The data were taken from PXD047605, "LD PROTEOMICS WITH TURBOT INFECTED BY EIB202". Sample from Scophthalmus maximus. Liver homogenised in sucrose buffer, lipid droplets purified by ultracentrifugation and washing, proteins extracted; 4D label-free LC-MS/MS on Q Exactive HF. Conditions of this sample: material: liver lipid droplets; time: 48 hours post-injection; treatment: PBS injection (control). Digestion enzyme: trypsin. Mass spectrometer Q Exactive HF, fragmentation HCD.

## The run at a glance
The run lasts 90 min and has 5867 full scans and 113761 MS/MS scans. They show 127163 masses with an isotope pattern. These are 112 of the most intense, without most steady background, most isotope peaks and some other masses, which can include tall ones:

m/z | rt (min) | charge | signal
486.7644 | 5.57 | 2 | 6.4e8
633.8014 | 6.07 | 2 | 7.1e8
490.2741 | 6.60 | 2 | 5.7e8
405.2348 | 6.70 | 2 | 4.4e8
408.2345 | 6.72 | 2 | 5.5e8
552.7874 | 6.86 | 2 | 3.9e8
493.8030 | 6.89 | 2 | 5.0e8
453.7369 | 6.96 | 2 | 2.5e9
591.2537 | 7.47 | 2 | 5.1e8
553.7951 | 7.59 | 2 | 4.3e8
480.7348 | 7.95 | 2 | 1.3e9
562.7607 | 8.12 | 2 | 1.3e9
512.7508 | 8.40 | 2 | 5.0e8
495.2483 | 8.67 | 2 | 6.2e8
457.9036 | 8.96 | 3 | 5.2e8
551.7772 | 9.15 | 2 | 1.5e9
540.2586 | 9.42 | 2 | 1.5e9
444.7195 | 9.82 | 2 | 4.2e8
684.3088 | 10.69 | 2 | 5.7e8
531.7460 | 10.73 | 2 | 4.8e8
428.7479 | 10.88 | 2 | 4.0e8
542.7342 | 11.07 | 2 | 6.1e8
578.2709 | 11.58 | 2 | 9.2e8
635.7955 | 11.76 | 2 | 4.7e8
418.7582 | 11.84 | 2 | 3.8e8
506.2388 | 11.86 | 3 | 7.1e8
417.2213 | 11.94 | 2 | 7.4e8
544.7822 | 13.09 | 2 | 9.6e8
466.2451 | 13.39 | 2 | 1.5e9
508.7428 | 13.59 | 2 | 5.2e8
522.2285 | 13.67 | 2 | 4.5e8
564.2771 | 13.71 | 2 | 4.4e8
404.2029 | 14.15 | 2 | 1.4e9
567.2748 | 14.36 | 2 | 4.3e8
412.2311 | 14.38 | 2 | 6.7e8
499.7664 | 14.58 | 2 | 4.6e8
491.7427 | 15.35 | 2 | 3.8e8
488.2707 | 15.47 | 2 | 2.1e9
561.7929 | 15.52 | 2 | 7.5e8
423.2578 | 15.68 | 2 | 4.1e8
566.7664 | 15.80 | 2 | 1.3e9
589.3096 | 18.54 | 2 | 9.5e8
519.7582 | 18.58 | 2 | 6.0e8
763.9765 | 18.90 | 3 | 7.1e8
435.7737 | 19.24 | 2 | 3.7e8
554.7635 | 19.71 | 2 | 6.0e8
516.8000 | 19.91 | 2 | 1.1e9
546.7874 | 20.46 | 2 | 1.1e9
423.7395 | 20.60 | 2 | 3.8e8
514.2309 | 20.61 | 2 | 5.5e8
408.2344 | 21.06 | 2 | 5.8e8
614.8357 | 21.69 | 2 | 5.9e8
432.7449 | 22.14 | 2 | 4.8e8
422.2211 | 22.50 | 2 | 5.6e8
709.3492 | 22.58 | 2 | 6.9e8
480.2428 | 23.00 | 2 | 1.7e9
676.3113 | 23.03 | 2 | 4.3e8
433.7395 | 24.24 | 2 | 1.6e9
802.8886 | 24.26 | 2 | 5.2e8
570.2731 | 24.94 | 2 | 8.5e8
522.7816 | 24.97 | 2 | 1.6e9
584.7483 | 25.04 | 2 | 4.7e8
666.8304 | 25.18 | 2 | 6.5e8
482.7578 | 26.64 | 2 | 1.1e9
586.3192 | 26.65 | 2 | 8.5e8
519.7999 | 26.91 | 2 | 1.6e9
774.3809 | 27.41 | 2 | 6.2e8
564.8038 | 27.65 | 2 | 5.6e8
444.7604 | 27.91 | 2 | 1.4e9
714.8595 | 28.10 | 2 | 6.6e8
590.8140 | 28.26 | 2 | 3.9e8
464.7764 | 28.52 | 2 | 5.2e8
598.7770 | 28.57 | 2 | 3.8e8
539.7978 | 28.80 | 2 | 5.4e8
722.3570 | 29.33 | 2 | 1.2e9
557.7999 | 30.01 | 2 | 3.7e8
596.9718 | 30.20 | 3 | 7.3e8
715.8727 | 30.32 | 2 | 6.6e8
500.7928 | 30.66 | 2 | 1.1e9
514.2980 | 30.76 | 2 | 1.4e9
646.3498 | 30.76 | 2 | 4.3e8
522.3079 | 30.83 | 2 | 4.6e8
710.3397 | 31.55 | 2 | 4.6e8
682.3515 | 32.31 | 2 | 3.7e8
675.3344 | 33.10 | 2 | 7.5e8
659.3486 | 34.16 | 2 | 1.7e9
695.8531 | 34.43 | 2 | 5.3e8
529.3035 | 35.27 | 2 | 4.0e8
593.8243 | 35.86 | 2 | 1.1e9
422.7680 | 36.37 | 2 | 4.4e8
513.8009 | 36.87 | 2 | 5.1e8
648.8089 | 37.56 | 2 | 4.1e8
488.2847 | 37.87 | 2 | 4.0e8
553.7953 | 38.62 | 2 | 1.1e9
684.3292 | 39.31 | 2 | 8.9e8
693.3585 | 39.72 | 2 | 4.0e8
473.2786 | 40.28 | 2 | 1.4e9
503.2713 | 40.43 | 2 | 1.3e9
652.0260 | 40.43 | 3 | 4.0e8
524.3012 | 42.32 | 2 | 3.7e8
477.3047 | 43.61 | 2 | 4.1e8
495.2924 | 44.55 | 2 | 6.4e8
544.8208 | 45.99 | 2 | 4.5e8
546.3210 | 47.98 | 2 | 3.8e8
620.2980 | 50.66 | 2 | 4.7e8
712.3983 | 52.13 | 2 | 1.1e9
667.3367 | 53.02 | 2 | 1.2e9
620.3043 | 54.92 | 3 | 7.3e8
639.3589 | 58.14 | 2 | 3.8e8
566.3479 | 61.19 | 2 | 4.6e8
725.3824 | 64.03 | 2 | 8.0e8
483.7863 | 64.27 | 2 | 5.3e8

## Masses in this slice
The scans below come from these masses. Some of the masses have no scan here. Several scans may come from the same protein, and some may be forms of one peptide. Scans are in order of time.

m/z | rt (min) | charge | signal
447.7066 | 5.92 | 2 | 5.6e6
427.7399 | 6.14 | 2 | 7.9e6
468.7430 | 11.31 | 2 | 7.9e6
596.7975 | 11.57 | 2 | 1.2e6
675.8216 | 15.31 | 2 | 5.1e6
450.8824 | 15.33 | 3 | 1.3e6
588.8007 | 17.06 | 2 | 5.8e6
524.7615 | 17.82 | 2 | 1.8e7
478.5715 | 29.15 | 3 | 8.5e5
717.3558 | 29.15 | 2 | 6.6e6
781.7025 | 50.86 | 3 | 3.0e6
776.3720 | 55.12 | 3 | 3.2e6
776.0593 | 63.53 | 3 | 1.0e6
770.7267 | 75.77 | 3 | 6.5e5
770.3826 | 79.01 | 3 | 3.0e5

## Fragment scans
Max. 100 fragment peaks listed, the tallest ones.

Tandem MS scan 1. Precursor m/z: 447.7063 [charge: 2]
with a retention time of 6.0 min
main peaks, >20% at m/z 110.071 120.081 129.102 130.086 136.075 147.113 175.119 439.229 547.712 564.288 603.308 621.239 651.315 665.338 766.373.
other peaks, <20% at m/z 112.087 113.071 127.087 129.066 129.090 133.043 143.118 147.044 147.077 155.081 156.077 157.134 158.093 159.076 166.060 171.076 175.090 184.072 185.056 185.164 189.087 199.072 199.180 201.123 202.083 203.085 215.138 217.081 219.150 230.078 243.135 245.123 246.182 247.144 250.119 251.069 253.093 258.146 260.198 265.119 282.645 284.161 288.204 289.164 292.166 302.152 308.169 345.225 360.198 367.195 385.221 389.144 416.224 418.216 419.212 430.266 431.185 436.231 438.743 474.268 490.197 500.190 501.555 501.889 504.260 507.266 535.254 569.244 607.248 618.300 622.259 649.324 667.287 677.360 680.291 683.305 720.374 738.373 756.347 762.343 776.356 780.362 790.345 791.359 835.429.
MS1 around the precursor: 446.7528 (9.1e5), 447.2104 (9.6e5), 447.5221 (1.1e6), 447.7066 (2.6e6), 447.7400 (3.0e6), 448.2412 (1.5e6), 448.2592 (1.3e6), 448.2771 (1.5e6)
What it could be:
  NDTGAFNR (99%)
Marked peaks:
mz,ion
112.087,imm. R-NH3
120.081,imm. F
158.093,y1-NH3
175.119,y1
202.083,a2
230.078,b2
282.645,y5++
289.164,y2
419.212,y3-NH3
436.231,y3
507.266,y4
564.288,y5
665.338,y6
762.343,y7-H2O
780.362,y7
Another precursor seems to contribute: KYEEVAR, charge 2, m/z 447.74; its peaks: b2 292.166, y3 345.225, y4 474.268, y5 603.308, b5 649.324, y6 766.373

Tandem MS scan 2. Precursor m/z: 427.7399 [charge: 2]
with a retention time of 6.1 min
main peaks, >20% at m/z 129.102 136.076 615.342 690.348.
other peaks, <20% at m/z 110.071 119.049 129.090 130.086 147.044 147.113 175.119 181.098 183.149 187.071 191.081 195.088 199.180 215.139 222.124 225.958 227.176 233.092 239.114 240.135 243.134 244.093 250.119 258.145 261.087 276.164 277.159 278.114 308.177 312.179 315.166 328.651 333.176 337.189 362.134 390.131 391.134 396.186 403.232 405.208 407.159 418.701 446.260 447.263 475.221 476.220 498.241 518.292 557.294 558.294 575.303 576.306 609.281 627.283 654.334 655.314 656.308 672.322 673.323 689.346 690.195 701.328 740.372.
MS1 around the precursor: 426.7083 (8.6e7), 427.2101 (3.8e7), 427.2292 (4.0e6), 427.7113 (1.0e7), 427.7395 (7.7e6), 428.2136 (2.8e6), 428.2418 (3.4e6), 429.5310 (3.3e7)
What it could be:
  [Gln->pyro-Glu]-QKPIETR (99%)
Marked peaks:
mz,ion
175.119,y1
222.124,b2-H2O
240.135,b2
276.164,y2
308.177,y5++
337.189,b3
405.208,y3
518.292,y4
615.342,y5
Another precursor seems to contribute: YNELGEK, charge 2, m/z 426.71; its peaks: y1 147.113, b2 278.114, y3 333.176, b3 407.159, y4 446.260, y5 575.303, y6 689.346

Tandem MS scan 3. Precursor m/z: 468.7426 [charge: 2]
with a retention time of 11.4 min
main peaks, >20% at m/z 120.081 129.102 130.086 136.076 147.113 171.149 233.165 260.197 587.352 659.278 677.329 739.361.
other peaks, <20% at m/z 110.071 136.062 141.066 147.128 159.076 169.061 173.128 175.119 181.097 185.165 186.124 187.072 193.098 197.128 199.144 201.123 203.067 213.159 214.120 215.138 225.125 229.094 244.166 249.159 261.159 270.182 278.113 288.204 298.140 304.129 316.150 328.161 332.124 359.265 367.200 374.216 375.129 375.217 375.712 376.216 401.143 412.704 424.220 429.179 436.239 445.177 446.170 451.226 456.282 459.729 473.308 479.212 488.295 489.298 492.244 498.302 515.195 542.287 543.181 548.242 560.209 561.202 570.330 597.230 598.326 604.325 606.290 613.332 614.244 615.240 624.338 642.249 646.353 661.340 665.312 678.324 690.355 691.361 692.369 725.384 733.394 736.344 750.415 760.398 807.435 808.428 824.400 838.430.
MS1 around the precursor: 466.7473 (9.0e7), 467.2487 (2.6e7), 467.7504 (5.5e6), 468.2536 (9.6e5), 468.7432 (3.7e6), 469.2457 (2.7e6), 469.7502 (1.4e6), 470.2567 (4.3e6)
What it could be:
  EGYNNVIK (99%)
Marked peaks:
mz,ion
129.102,y1-H2O
130.086,y1-NH3
136.076,imm. Y
147.113,y1
159.076,a2
169.061,b2-H2O
185.165,VI-CO internal
186.124,NV-CO internal
187.072,b2
213.159,VI internal
214.120,NV internal
229.094,NN internal
260.197,y2
278.113,YN internal
328.161,NNV internal
332.124,b3-H2O
359.265,y3
367.200,y6-NH3++
375.712,y6++
446.170,b4-H2O
456.282,y4-NH3
473.308,y4
560.209,b5-H2O
570.330,y5-NH3
587.352,y5
659.278,b6-H2O
733.394,y6-NH3
750.415,y6
807.435,y7

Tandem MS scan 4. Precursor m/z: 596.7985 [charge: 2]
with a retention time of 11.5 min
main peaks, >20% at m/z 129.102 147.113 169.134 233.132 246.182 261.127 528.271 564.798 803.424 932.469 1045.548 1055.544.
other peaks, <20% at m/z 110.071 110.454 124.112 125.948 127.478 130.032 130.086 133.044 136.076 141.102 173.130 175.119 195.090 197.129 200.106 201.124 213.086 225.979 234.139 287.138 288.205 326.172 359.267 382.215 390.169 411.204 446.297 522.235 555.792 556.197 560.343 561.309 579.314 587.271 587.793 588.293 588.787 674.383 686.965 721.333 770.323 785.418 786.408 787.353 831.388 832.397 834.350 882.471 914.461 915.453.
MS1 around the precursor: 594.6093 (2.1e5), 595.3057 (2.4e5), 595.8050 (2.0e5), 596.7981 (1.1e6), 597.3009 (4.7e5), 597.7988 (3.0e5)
What it could be:
  M[Oxidation]LEENNSIVK (99%)
Marked peaks:
mz,ion
129.102,y1-H2O
130.086,y1-NH3
147.113,y1
173.130,SI-CO internal
197.129,b2-CH4SO
201.124,SI internal
233.132,a2
246.182,y2
261.127,b2
326.172,b3-CH4SO
359.267,y3
390.169,b3
446.297,y4
560.343,y5
564.798,prec-CH4SO++
587.793,prec-H2O++
588.293,prec-H2O++ isotope
674.383,y6
785.418,y7-H2O
803.424,y7
914.461,y8-H2O
932.469,y8
1045.548,y9

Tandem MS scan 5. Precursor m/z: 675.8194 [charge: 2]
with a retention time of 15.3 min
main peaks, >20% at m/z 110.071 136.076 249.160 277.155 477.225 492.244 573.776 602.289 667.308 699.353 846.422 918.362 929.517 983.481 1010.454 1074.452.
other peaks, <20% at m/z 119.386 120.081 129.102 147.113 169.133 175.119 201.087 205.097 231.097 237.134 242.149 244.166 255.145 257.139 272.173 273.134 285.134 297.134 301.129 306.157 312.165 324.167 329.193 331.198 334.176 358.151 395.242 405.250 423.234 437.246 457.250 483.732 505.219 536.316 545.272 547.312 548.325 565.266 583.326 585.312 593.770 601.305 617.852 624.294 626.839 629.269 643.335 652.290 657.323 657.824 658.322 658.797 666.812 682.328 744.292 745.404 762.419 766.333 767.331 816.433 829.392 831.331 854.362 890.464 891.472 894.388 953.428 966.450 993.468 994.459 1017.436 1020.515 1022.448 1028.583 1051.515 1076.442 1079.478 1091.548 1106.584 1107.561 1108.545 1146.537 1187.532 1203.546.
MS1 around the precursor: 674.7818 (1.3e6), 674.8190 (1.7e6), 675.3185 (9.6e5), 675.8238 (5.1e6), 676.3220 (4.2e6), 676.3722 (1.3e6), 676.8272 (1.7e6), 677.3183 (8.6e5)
What it could be:
  FGYHFNQQGPR (99%)
Marked peaks:
mz,ion
110.071,imm. H
120.081,imm. F
136.076,imm. Y
175.119,y1
205.097,b2
255.145,y2-NH3
257.139,HF-CO internal
272.173,y2
273.134,YH-CO internal
285.134,HF internal
301.129,YH internal
312.165,y3-NH3
329.193,y3
358.151,GYH internal
457.250,y4
477.225,a4
483.732,y8-NH3++
492.244,y8++
505.219,b4
565.266,y9-NH3++
573.776,y9++
585.312,y5
593.770,y10-NH3++
602.289,y10++
624.294,a5
652.290,b5
666.812,prec-H2O++
667.308,prec-NH3++
682.328,y6-NH3
699.353,y6
766.333,b6
829.392,y7-NH3
846.422,y7
894.388,b7
966.450,y8-NH3
983.481,y8
994.459,a8
1022.448,b8
1079.478,b9
1146.537,y9

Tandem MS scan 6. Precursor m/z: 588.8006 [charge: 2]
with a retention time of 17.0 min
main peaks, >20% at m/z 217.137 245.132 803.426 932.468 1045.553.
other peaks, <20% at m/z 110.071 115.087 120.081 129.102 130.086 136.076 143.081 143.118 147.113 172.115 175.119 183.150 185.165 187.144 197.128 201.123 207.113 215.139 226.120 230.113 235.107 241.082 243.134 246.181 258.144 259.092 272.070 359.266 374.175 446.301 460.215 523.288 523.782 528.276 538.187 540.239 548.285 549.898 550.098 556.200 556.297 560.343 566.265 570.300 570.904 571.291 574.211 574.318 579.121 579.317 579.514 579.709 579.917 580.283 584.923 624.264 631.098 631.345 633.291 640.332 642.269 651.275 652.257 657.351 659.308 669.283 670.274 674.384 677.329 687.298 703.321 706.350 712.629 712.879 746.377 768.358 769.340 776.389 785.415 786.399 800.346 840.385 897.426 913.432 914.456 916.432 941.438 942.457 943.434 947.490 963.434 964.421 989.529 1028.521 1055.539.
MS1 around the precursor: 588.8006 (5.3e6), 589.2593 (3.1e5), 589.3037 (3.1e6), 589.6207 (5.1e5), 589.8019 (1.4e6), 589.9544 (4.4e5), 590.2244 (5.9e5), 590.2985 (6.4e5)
Compared with scan 4, this peptide measures about 16.00 Da lighter. The peaks in common include that scan's y2, y3, y4, y5, y6, y7, y8 and y9. Shifted by that mass: that scan's b2 to 245.132, b3 to 374.175.
What it could be:
  MLEENNSIVK (99%)
Marked peaks:
mz,ion
129.102,y1-H2O
130.086,y1-NH3
147.113,y1
201.123,SI internal
215.139,LE-CO internal
217.137,a2
241.082,EE-H2O internal
243.134,LE internal
245.132,b2
246.181,y2
259.092,EE internal
359.266,y3
374.175,b3
446.301,y4
560.343,y5
580.283,prec-NH3++
657.351,y6-NH3
674.384,y6
785.415,y7-H2O
786.399,y7-NH3
803.426,y7
914.456,y8-H2O
932.468,y8
1028.521,y9-NH3
1045.553,y9

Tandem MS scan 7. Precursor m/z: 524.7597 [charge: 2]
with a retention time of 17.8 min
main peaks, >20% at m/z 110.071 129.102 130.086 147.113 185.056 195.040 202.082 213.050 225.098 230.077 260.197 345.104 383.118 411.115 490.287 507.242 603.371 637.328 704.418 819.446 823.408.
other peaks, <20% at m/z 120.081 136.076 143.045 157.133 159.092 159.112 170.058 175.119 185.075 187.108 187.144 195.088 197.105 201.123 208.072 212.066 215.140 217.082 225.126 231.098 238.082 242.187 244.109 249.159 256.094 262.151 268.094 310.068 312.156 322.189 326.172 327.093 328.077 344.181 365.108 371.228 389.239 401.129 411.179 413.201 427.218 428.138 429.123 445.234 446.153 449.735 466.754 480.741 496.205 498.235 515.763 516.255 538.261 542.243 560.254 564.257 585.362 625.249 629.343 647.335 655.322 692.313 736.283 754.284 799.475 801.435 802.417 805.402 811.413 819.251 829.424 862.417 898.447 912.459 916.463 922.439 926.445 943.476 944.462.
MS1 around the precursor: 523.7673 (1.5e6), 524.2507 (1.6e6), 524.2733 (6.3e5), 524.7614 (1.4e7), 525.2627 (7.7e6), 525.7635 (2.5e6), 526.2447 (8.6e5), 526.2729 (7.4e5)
What it could be:
  DNDTLTEIK (99%)
Marked peaks:
mz,ion
129.102,y1-H2O
130.086,y1-NH3
147.113,y1
187.144,TL-CO internal
202.082,a2
212.066,b2-H2O
213.050,b2-NH3
215.140,TL internal
217.082,DT internal
230.077,b2
231.098,TE internal
242.187,y2-H2O
260.197,y2
326.172,LTE-H2O internal
327.093,b3-H2O
328.077,b3-NH3
344.181,LTE internal
345.104,b3
371.228,y3-H2O
389.239,y3
428.138,b4-H2O
429.123,b4-NH3
446.153,b4
490.287,y4
585.362,y5-H2O
603.371,y5
704.418,y6
801.435,y7-H2O
802.417,y7-NH3
819.446,y7
916.463,y8-NH3

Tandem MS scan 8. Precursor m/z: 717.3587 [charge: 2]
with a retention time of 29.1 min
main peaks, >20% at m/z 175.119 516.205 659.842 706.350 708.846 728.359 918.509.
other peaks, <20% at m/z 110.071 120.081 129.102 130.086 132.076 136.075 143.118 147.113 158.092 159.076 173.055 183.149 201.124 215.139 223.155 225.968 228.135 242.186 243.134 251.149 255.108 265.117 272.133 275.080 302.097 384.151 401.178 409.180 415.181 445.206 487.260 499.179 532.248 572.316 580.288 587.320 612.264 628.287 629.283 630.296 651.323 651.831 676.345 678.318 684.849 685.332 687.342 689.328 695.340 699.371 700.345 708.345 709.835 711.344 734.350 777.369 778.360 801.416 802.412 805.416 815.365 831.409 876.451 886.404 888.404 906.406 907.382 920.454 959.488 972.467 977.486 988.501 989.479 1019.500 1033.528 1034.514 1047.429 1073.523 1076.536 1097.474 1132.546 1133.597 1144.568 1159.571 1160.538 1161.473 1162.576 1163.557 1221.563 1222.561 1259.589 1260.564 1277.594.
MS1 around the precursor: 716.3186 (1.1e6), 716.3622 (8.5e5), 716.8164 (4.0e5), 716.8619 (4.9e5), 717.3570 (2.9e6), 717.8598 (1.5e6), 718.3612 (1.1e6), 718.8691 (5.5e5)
What it could be:
  DREDIVPFTGER (99%)
Marked peaks:
mz,ion
120.081,imm. F
158.092,y1-NH3
159.076,TG internal
175.119,y1
255.108,b2-NH3
272.133,b2
384.151,b3-NH3
401.178,b3
445.206,y4-NH3
499.179,b4-NH3
516.205,b4
612.264,b5-NH3
629.283,b5
630.296,b11++
651.323,y11-NH3++
659.842,y11++
689.328,y6-NH3
706.350,y6
708.345,prec-H2O++
708.846,prec-NH3++
728.359,b6
805.416,y7
918.509,y8
972.467,b8
1033.528,y9
1073.523,b9
1144.568,y10-H2O
1162.576,y10
1259.589,b11

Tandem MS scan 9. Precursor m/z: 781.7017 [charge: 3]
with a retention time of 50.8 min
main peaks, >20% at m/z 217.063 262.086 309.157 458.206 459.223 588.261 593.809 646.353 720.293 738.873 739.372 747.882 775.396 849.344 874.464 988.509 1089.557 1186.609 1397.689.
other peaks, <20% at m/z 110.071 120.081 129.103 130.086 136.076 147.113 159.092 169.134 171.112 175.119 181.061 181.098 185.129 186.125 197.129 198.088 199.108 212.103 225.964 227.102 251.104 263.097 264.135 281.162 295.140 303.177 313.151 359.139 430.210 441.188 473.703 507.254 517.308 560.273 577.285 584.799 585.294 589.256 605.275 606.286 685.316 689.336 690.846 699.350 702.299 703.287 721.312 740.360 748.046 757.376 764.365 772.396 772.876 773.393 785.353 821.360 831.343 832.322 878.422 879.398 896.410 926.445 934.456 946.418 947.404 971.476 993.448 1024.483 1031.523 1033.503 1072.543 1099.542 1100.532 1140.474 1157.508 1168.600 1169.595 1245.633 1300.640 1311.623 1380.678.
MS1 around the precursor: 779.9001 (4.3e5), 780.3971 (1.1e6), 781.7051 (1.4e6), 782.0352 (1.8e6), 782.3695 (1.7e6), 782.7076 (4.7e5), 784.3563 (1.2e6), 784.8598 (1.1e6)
What it could be:
  M[Oxidation]NPVFDEPPNPTNVEETLQR (99%)
Marked peaks:
mz,ion
120.081,imm. F
169.134,PV-CO internal
171.112,PT-CO internal
175.119,y1
181.098,PT-H2O internal
197.129,PV internal
198.088,b2-CH4SO
199.108,PT internal
212.103,NP internal
227.102,EP internal
262.086,b2
295.140,b3-CH4SO
303.177,y2
309.157,PPN internal
313.151,NPT internal
359.139,b3
430.210,a4
458.206,b4
459.223,PVFD internal
507.254,PPNPT internal
517.308,y4
577.285,a5
584.799,y10-H2O++
585.294,y10-NH3++
593.809,y10++
605.275,b5
646.353,y5
685.316,PVFDEP internal
690.846,y12-NH3++
699.350,y12++
702.299,b6-H2O
738.873,y13-H2O++
739.372,y13-NH3++
747.882,y13++
757.376,y6-H2O
775.396,y6
785.353,b7-CH4SO
831.343,b7-H2O
832.322,b7-NH3
849.344,b7
874.464,y7
934.456,y16-H2O++
971.476,y8-NH3
988.509,y8
1089.557,y9
1140.474,b10-NH3
1157.508,b10
1168.600,y10-H2O
1169.595,y10-NH3
1186.609,y10
1300.640,y11
1380.678,y12-NH3
1397.689,y12

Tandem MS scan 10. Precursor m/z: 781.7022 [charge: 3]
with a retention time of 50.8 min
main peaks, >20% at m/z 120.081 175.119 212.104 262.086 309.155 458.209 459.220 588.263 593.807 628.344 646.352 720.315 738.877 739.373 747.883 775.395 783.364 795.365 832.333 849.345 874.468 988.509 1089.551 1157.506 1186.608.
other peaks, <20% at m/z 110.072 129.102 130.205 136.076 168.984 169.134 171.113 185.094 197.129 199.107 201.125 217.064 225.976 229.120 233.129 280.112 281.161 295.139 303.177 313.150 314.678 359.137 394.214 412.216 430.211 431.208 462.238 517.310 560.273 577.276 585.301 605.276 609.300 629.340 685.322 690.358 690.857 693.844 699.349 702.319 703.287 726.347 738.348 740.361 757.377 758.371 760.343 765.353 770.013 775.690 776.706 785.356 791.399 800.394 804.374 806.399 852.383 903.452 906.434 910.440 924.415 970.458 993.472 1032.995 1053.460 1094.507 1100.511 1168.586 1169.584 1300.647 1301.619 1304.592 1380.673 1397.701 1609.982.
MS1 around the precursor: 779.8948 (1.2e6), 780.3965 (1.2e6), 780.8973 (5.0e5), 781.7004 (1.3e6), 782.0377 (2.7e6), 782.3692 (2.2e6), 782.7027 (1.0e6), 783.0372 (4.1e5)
The same precursor as scan 9 and at about the same time. Shared peaks include scan 9's y8, y9, y10, y10++, y11, y12, y12++ and y13++.
What it could be:
  M[Oxidation]NPVFDEPPNPTNVEETLQR (99%)
Marked peaks:
mz,ion
120.081,imm. F
169.134,PV-CO internal
171.113,PT-CO internal
175.119,y1
197.129,PV internal
199.107,PT internal
201.125,VE-CO internal
212.104,NP internal
229.120,VE internal
262.086,b2
295.139,b3-CH4SO
303.177,y2
309.155,PPN internal
313.150,NPT internal
314.678,y5-H2O++
359.137,b3
412.216,PTNV internal
430.211,a4
458.209,b4
517.310,y4
585.301,y10-NH3++
588.263,PVFDE internal
593.807,y10++
605.276,b5
628.344,y5-H2O
646.352,y5
685.322,PVFDEP internal
690.358,y12-H2O++
690.857,y12-H2O++ isotope
699.349,y12++
738.877,y13-H2O++
739.373,y13-NH3++
747.883,y13++
757.377,y6-H2O
758.371,y6-NH3
775.395,y6
775.690,prec-H2O+++
849.345,b7
874.468,y7
988.509,y8
1032.995,y18-NH3++
1089.551,y9
1157.506,b10
1168.586,y10-H2O
1169.584,y10-NH3
1186.608,y10
1300.647,y11
1380.673,y12-NH3
1397.701,y12

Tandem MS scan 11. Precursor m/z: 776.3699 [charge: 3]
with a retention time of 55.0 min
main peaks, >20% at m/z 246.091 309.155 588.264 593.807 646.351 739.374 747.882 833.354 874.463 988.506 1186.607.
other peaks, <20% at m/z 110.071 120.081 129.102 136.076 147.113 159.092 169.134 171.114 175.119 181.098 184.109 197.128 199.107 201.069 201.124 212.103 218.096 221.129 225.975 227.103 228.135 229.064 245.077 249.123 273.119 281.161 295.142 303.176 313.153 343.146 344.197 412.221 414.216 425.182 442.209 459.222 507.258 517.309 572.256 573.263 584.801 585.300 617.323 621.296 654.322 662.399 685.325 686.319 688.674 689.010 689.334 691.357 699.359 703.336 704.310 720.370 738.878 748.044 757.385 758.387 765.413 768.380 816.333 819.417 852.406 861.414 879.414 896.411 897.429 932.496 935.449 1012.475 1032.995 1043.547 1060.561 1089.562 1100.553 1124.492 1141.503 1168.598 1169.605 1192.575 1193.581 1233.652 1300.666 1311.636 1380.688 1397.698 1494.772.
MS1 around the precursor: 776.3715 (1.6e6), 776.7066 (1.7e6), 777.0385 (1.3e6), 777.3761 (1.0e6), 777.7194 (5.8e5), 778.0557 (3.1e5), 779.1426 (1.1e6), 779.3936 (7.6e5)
Relative to scan 9, this peptide measures about 16.00 Da lighter. Recurring here: scan 9's y8, y9, y10, y10++, y11, y12, y12++ and y13++. Moved by the same mass: that scan's b2 to 246.091, b3 to 343.146, b4 to 442.209, b7 to 833.354, b10 to 1141.503.
What it could be:
  MNPVFDEPPNPTNVEETLQR (99%)
Marked peaks:
mz,ion
120.081,imm. F
169.134,PV-CO internal
171.114,PT-CO internal
175.119,y1
181.098,PT-H2O internal
184.109,NP-CO internal
197.128,PV internal
199.107,PT internal
212.103,NP internal
218.096,a2
227.103,EP internal
229.064,b2-NH3
245.077,DE internal
246.091,b2
295.142,NPT-H2O internal
303.176,y2
309.155,PPN internal
313.153,NPT internal
343.146,b3
344.197,PVF internal
412.221,PTNV internal
414.216,a4
425.182,b4-NH3
442.209,b4
459.222,PVFD internal
507.258,PPNPT internal
517.309,y4
572.256,b5-NH3
584.801,y10-H2O++
585.300,y10-NH3++
588.264,PVFDE internal
593.807,y10++
621.296,PPNPTN internal
646.351,y5
699.359,y12++
704.310,b6
738.878,y13-H2O++
739.374,y13-NH3++
747.882,y13++
757.385,y6-H2O
816.333,b7-NH3
833.354,b7
861.414,y15-NH3++
874.463,y7
988.506,y8
1032.995,y18-NH3++
1089.562,y9
1124.492,b10-NH3
1141.503,b10
1168.598,y10-H2O
1169.605,y10-H2O isotope
1186.607,y10
1300.666,y11
1380.688,y12-NH3
1397.698,y12
1494.772,y13

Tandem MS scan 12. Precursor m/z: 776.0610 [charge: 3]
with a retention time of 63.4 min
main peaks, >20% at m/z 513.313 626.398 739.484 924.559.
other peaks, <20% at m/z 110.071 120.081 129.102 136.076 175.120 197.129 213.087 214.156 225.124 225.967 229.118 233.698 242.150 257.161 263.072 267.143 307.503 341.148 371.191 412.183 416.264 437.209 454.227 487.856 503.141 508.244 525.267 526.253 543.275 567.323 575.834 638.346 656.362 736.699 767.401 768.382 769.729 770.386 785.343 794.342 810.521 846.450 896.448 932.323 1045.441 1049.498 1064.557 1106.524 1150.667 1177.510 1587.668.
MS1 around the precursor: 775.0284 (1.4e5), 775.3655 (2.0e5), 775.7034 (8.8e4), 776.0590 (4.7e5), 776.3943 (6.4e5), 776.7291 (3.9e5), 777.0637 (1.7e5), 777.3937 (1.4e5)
What it could be:
  QLETALEEM[Oxidation]DPENALLPAGLR (99%)
Marked peaks:
mz,ion
175.120,y1
213.087,DP internal
214.156,a2
225.124,b2-NH3
242.150,b2
257.161,y5++
341.148,PEN internal
371.191,b3
412.183,PENA internal
416.264,y4
454.227,b4-H2O
513.313,y5
525.267,b5-H2O
526.253,b5-NH3
543.275,b5
567.323,y11-NH3++
575.834,y11++
626.398,y6
638.346,b6-H2O
656.362,b6
739.484,y7
767.401,b7-H2O
768.382,b7-NH3
770.386,prec-NH3+++
810.521,y8
896.448,b8-H2O
924.559,y9
1150.667,y11
1587.668,b14

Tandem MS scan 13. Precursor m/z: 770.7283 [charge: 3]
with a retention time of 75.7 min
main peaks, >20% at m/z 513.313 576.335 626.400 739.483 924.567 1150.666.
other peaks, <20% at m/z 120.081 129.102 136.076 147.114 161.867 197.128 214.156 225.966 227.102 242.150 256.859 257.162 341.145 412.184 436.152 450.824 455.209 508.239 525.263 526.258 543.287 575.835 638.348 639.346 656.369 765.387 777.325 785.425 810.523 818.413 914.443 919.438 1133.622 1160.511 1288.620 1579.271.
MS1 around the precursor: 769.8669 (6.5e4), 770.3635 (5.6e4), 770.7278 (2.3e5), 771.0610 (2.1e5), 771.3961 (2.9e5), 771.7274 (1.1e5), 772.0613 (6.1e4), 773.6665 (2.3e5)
Relative to scan 12, the neutral mass is about 16.00 Da lighter. The peaks in common include that scan's y5, y5++, y6, y7, y8, y9, y11 and y11++.
What it could be:
  QLETALEEMDPENALLPAGLR (99%)
Marked peaks:
mz,ion
214.156,a2
227.102,PE internal
242.150,b2
257.162,y5++
341.145,PEN internal
412.184,PENA internal
455.209,b4-NH3
513.313,y5
525.263,b5-H2O
526.258,b5-NH3
543.287,b5
575.835,y11++
576.335,y11++ isotope
626.400,y6
638.348,b6-H2O
639.346,b6-NH3
656.369,b6
739.483,y7
810.523,y8
914.443,b8
924.567,y9
1133.622,y11-NH3
1150.666,y11
1160.511,b10

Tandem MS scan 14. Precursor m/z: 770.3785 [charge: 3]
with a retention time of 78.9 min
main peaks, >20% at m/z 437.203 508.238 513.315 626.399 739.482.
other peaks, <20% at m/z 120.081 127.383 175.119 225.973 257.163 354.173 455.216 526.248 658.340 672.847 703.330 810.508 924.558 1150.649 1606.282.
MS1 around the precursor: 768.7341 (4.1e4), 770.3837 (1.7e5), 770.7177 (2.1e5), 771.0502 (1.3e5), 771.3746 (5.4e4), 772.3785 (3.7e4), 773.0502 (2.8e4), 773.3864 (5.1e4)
Compared with scan 12, this peptide measures about 17.05 Da lighter. The peaks in common include scan 12's y1, y5, y5++, y6, y7, y8, y9 and y11.
What it could be:
  [Gln->pyro-Glu]-QLETALEEM[Oxidation]DPENALLPAGLR (90%)
Marked peaks:
mz,ion
175.119,y1
257.163,y5++
354.173,b3
437.203,b4-H2O
455.216,b4
508.238,b5-H2O
513.315,y5
526.248,b5
626.399,y6
739.482,y7
810.508,y8
924.558,y9
1150.649,y11

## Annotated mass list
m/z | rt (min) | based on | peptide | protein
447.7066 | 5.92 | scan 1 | NDTGAFNR | Tropomodulin-2-like (A0A6A4TCS1)
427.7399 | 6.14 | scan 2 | [Gln->pyro-Glu]-QKPIETR | Tropomodulin-2-like (A0A6A4TCS1)
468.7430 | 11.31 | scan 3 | EGYNNVIK | Tropomodulin-2-like (A0A6A4TCS1)
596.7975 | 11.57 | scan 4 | M[Oxidation]LEENNSIVK | Tropomodulin-2-like (A0A6A4TCS1)
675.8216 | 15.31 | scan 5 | FGYHFNQQGPR | Tropomodulin-2-like (A0A6A4TCS1)
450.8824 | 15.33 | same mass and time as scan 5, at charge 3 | FGYHFNQQGPR | Tropomodulin-2-like (A0A6A4TCS1)
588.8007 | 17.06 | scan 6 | MLEENNSIVK | Tropomodulin-2-like (A0A6A4TCS1)
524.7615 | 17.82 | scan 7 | DNDTLTEIK | Tropomodulin-2-like (A0A6A4TCS1)
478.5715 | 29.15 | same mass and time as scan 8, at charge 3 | DREDIVPFTGER | Tropomodulin-2-like (A0A6A4TCS1)
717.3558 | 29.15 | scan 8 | DREDIVPFTGER | Tropomodulin-2-like (A0A6A4TCS1)
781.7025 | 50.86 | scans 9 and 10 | M[Oxidation]NPVFDEPPNPTNVEETLQR | Tropomodulin-2-like (A0A6A4TCS1)
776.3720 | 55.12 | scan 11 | MNPVFDEPPNPTNVEETLQR | Tropomodulin-2-like (A0A6A4TCS1)
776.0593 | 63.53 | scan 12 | QLETALEEM[Oxidation]DPENALLPAGLR | Tropomodulin-2-like (A0A6A4TCS1)
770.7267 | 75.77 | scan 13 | QLETALEEMDPENALLPAGLR | Tropomodulin-2-like (A0A6A4TCS1)
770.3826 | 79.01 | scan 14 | [Gln->pyro-Glu]-QLETALEEM[Oxidation]DPENALLPAGLR | Tropomodulin-2-like (A0A6A4TCS1)

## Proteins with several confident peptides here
- Scans 1, 2, 3, 4, 5, 6, 7, 8, 9, 10, 11, 12, 13 and 14: 9 peptides of Tropomodulin-2-like (F2P81_004352, A0A6A4TCS1). These scans cover residues 31-51, 59-66, 82-93, 102-108, 155-162, 166-185, 274-282 and 301-321 of its 454 residues.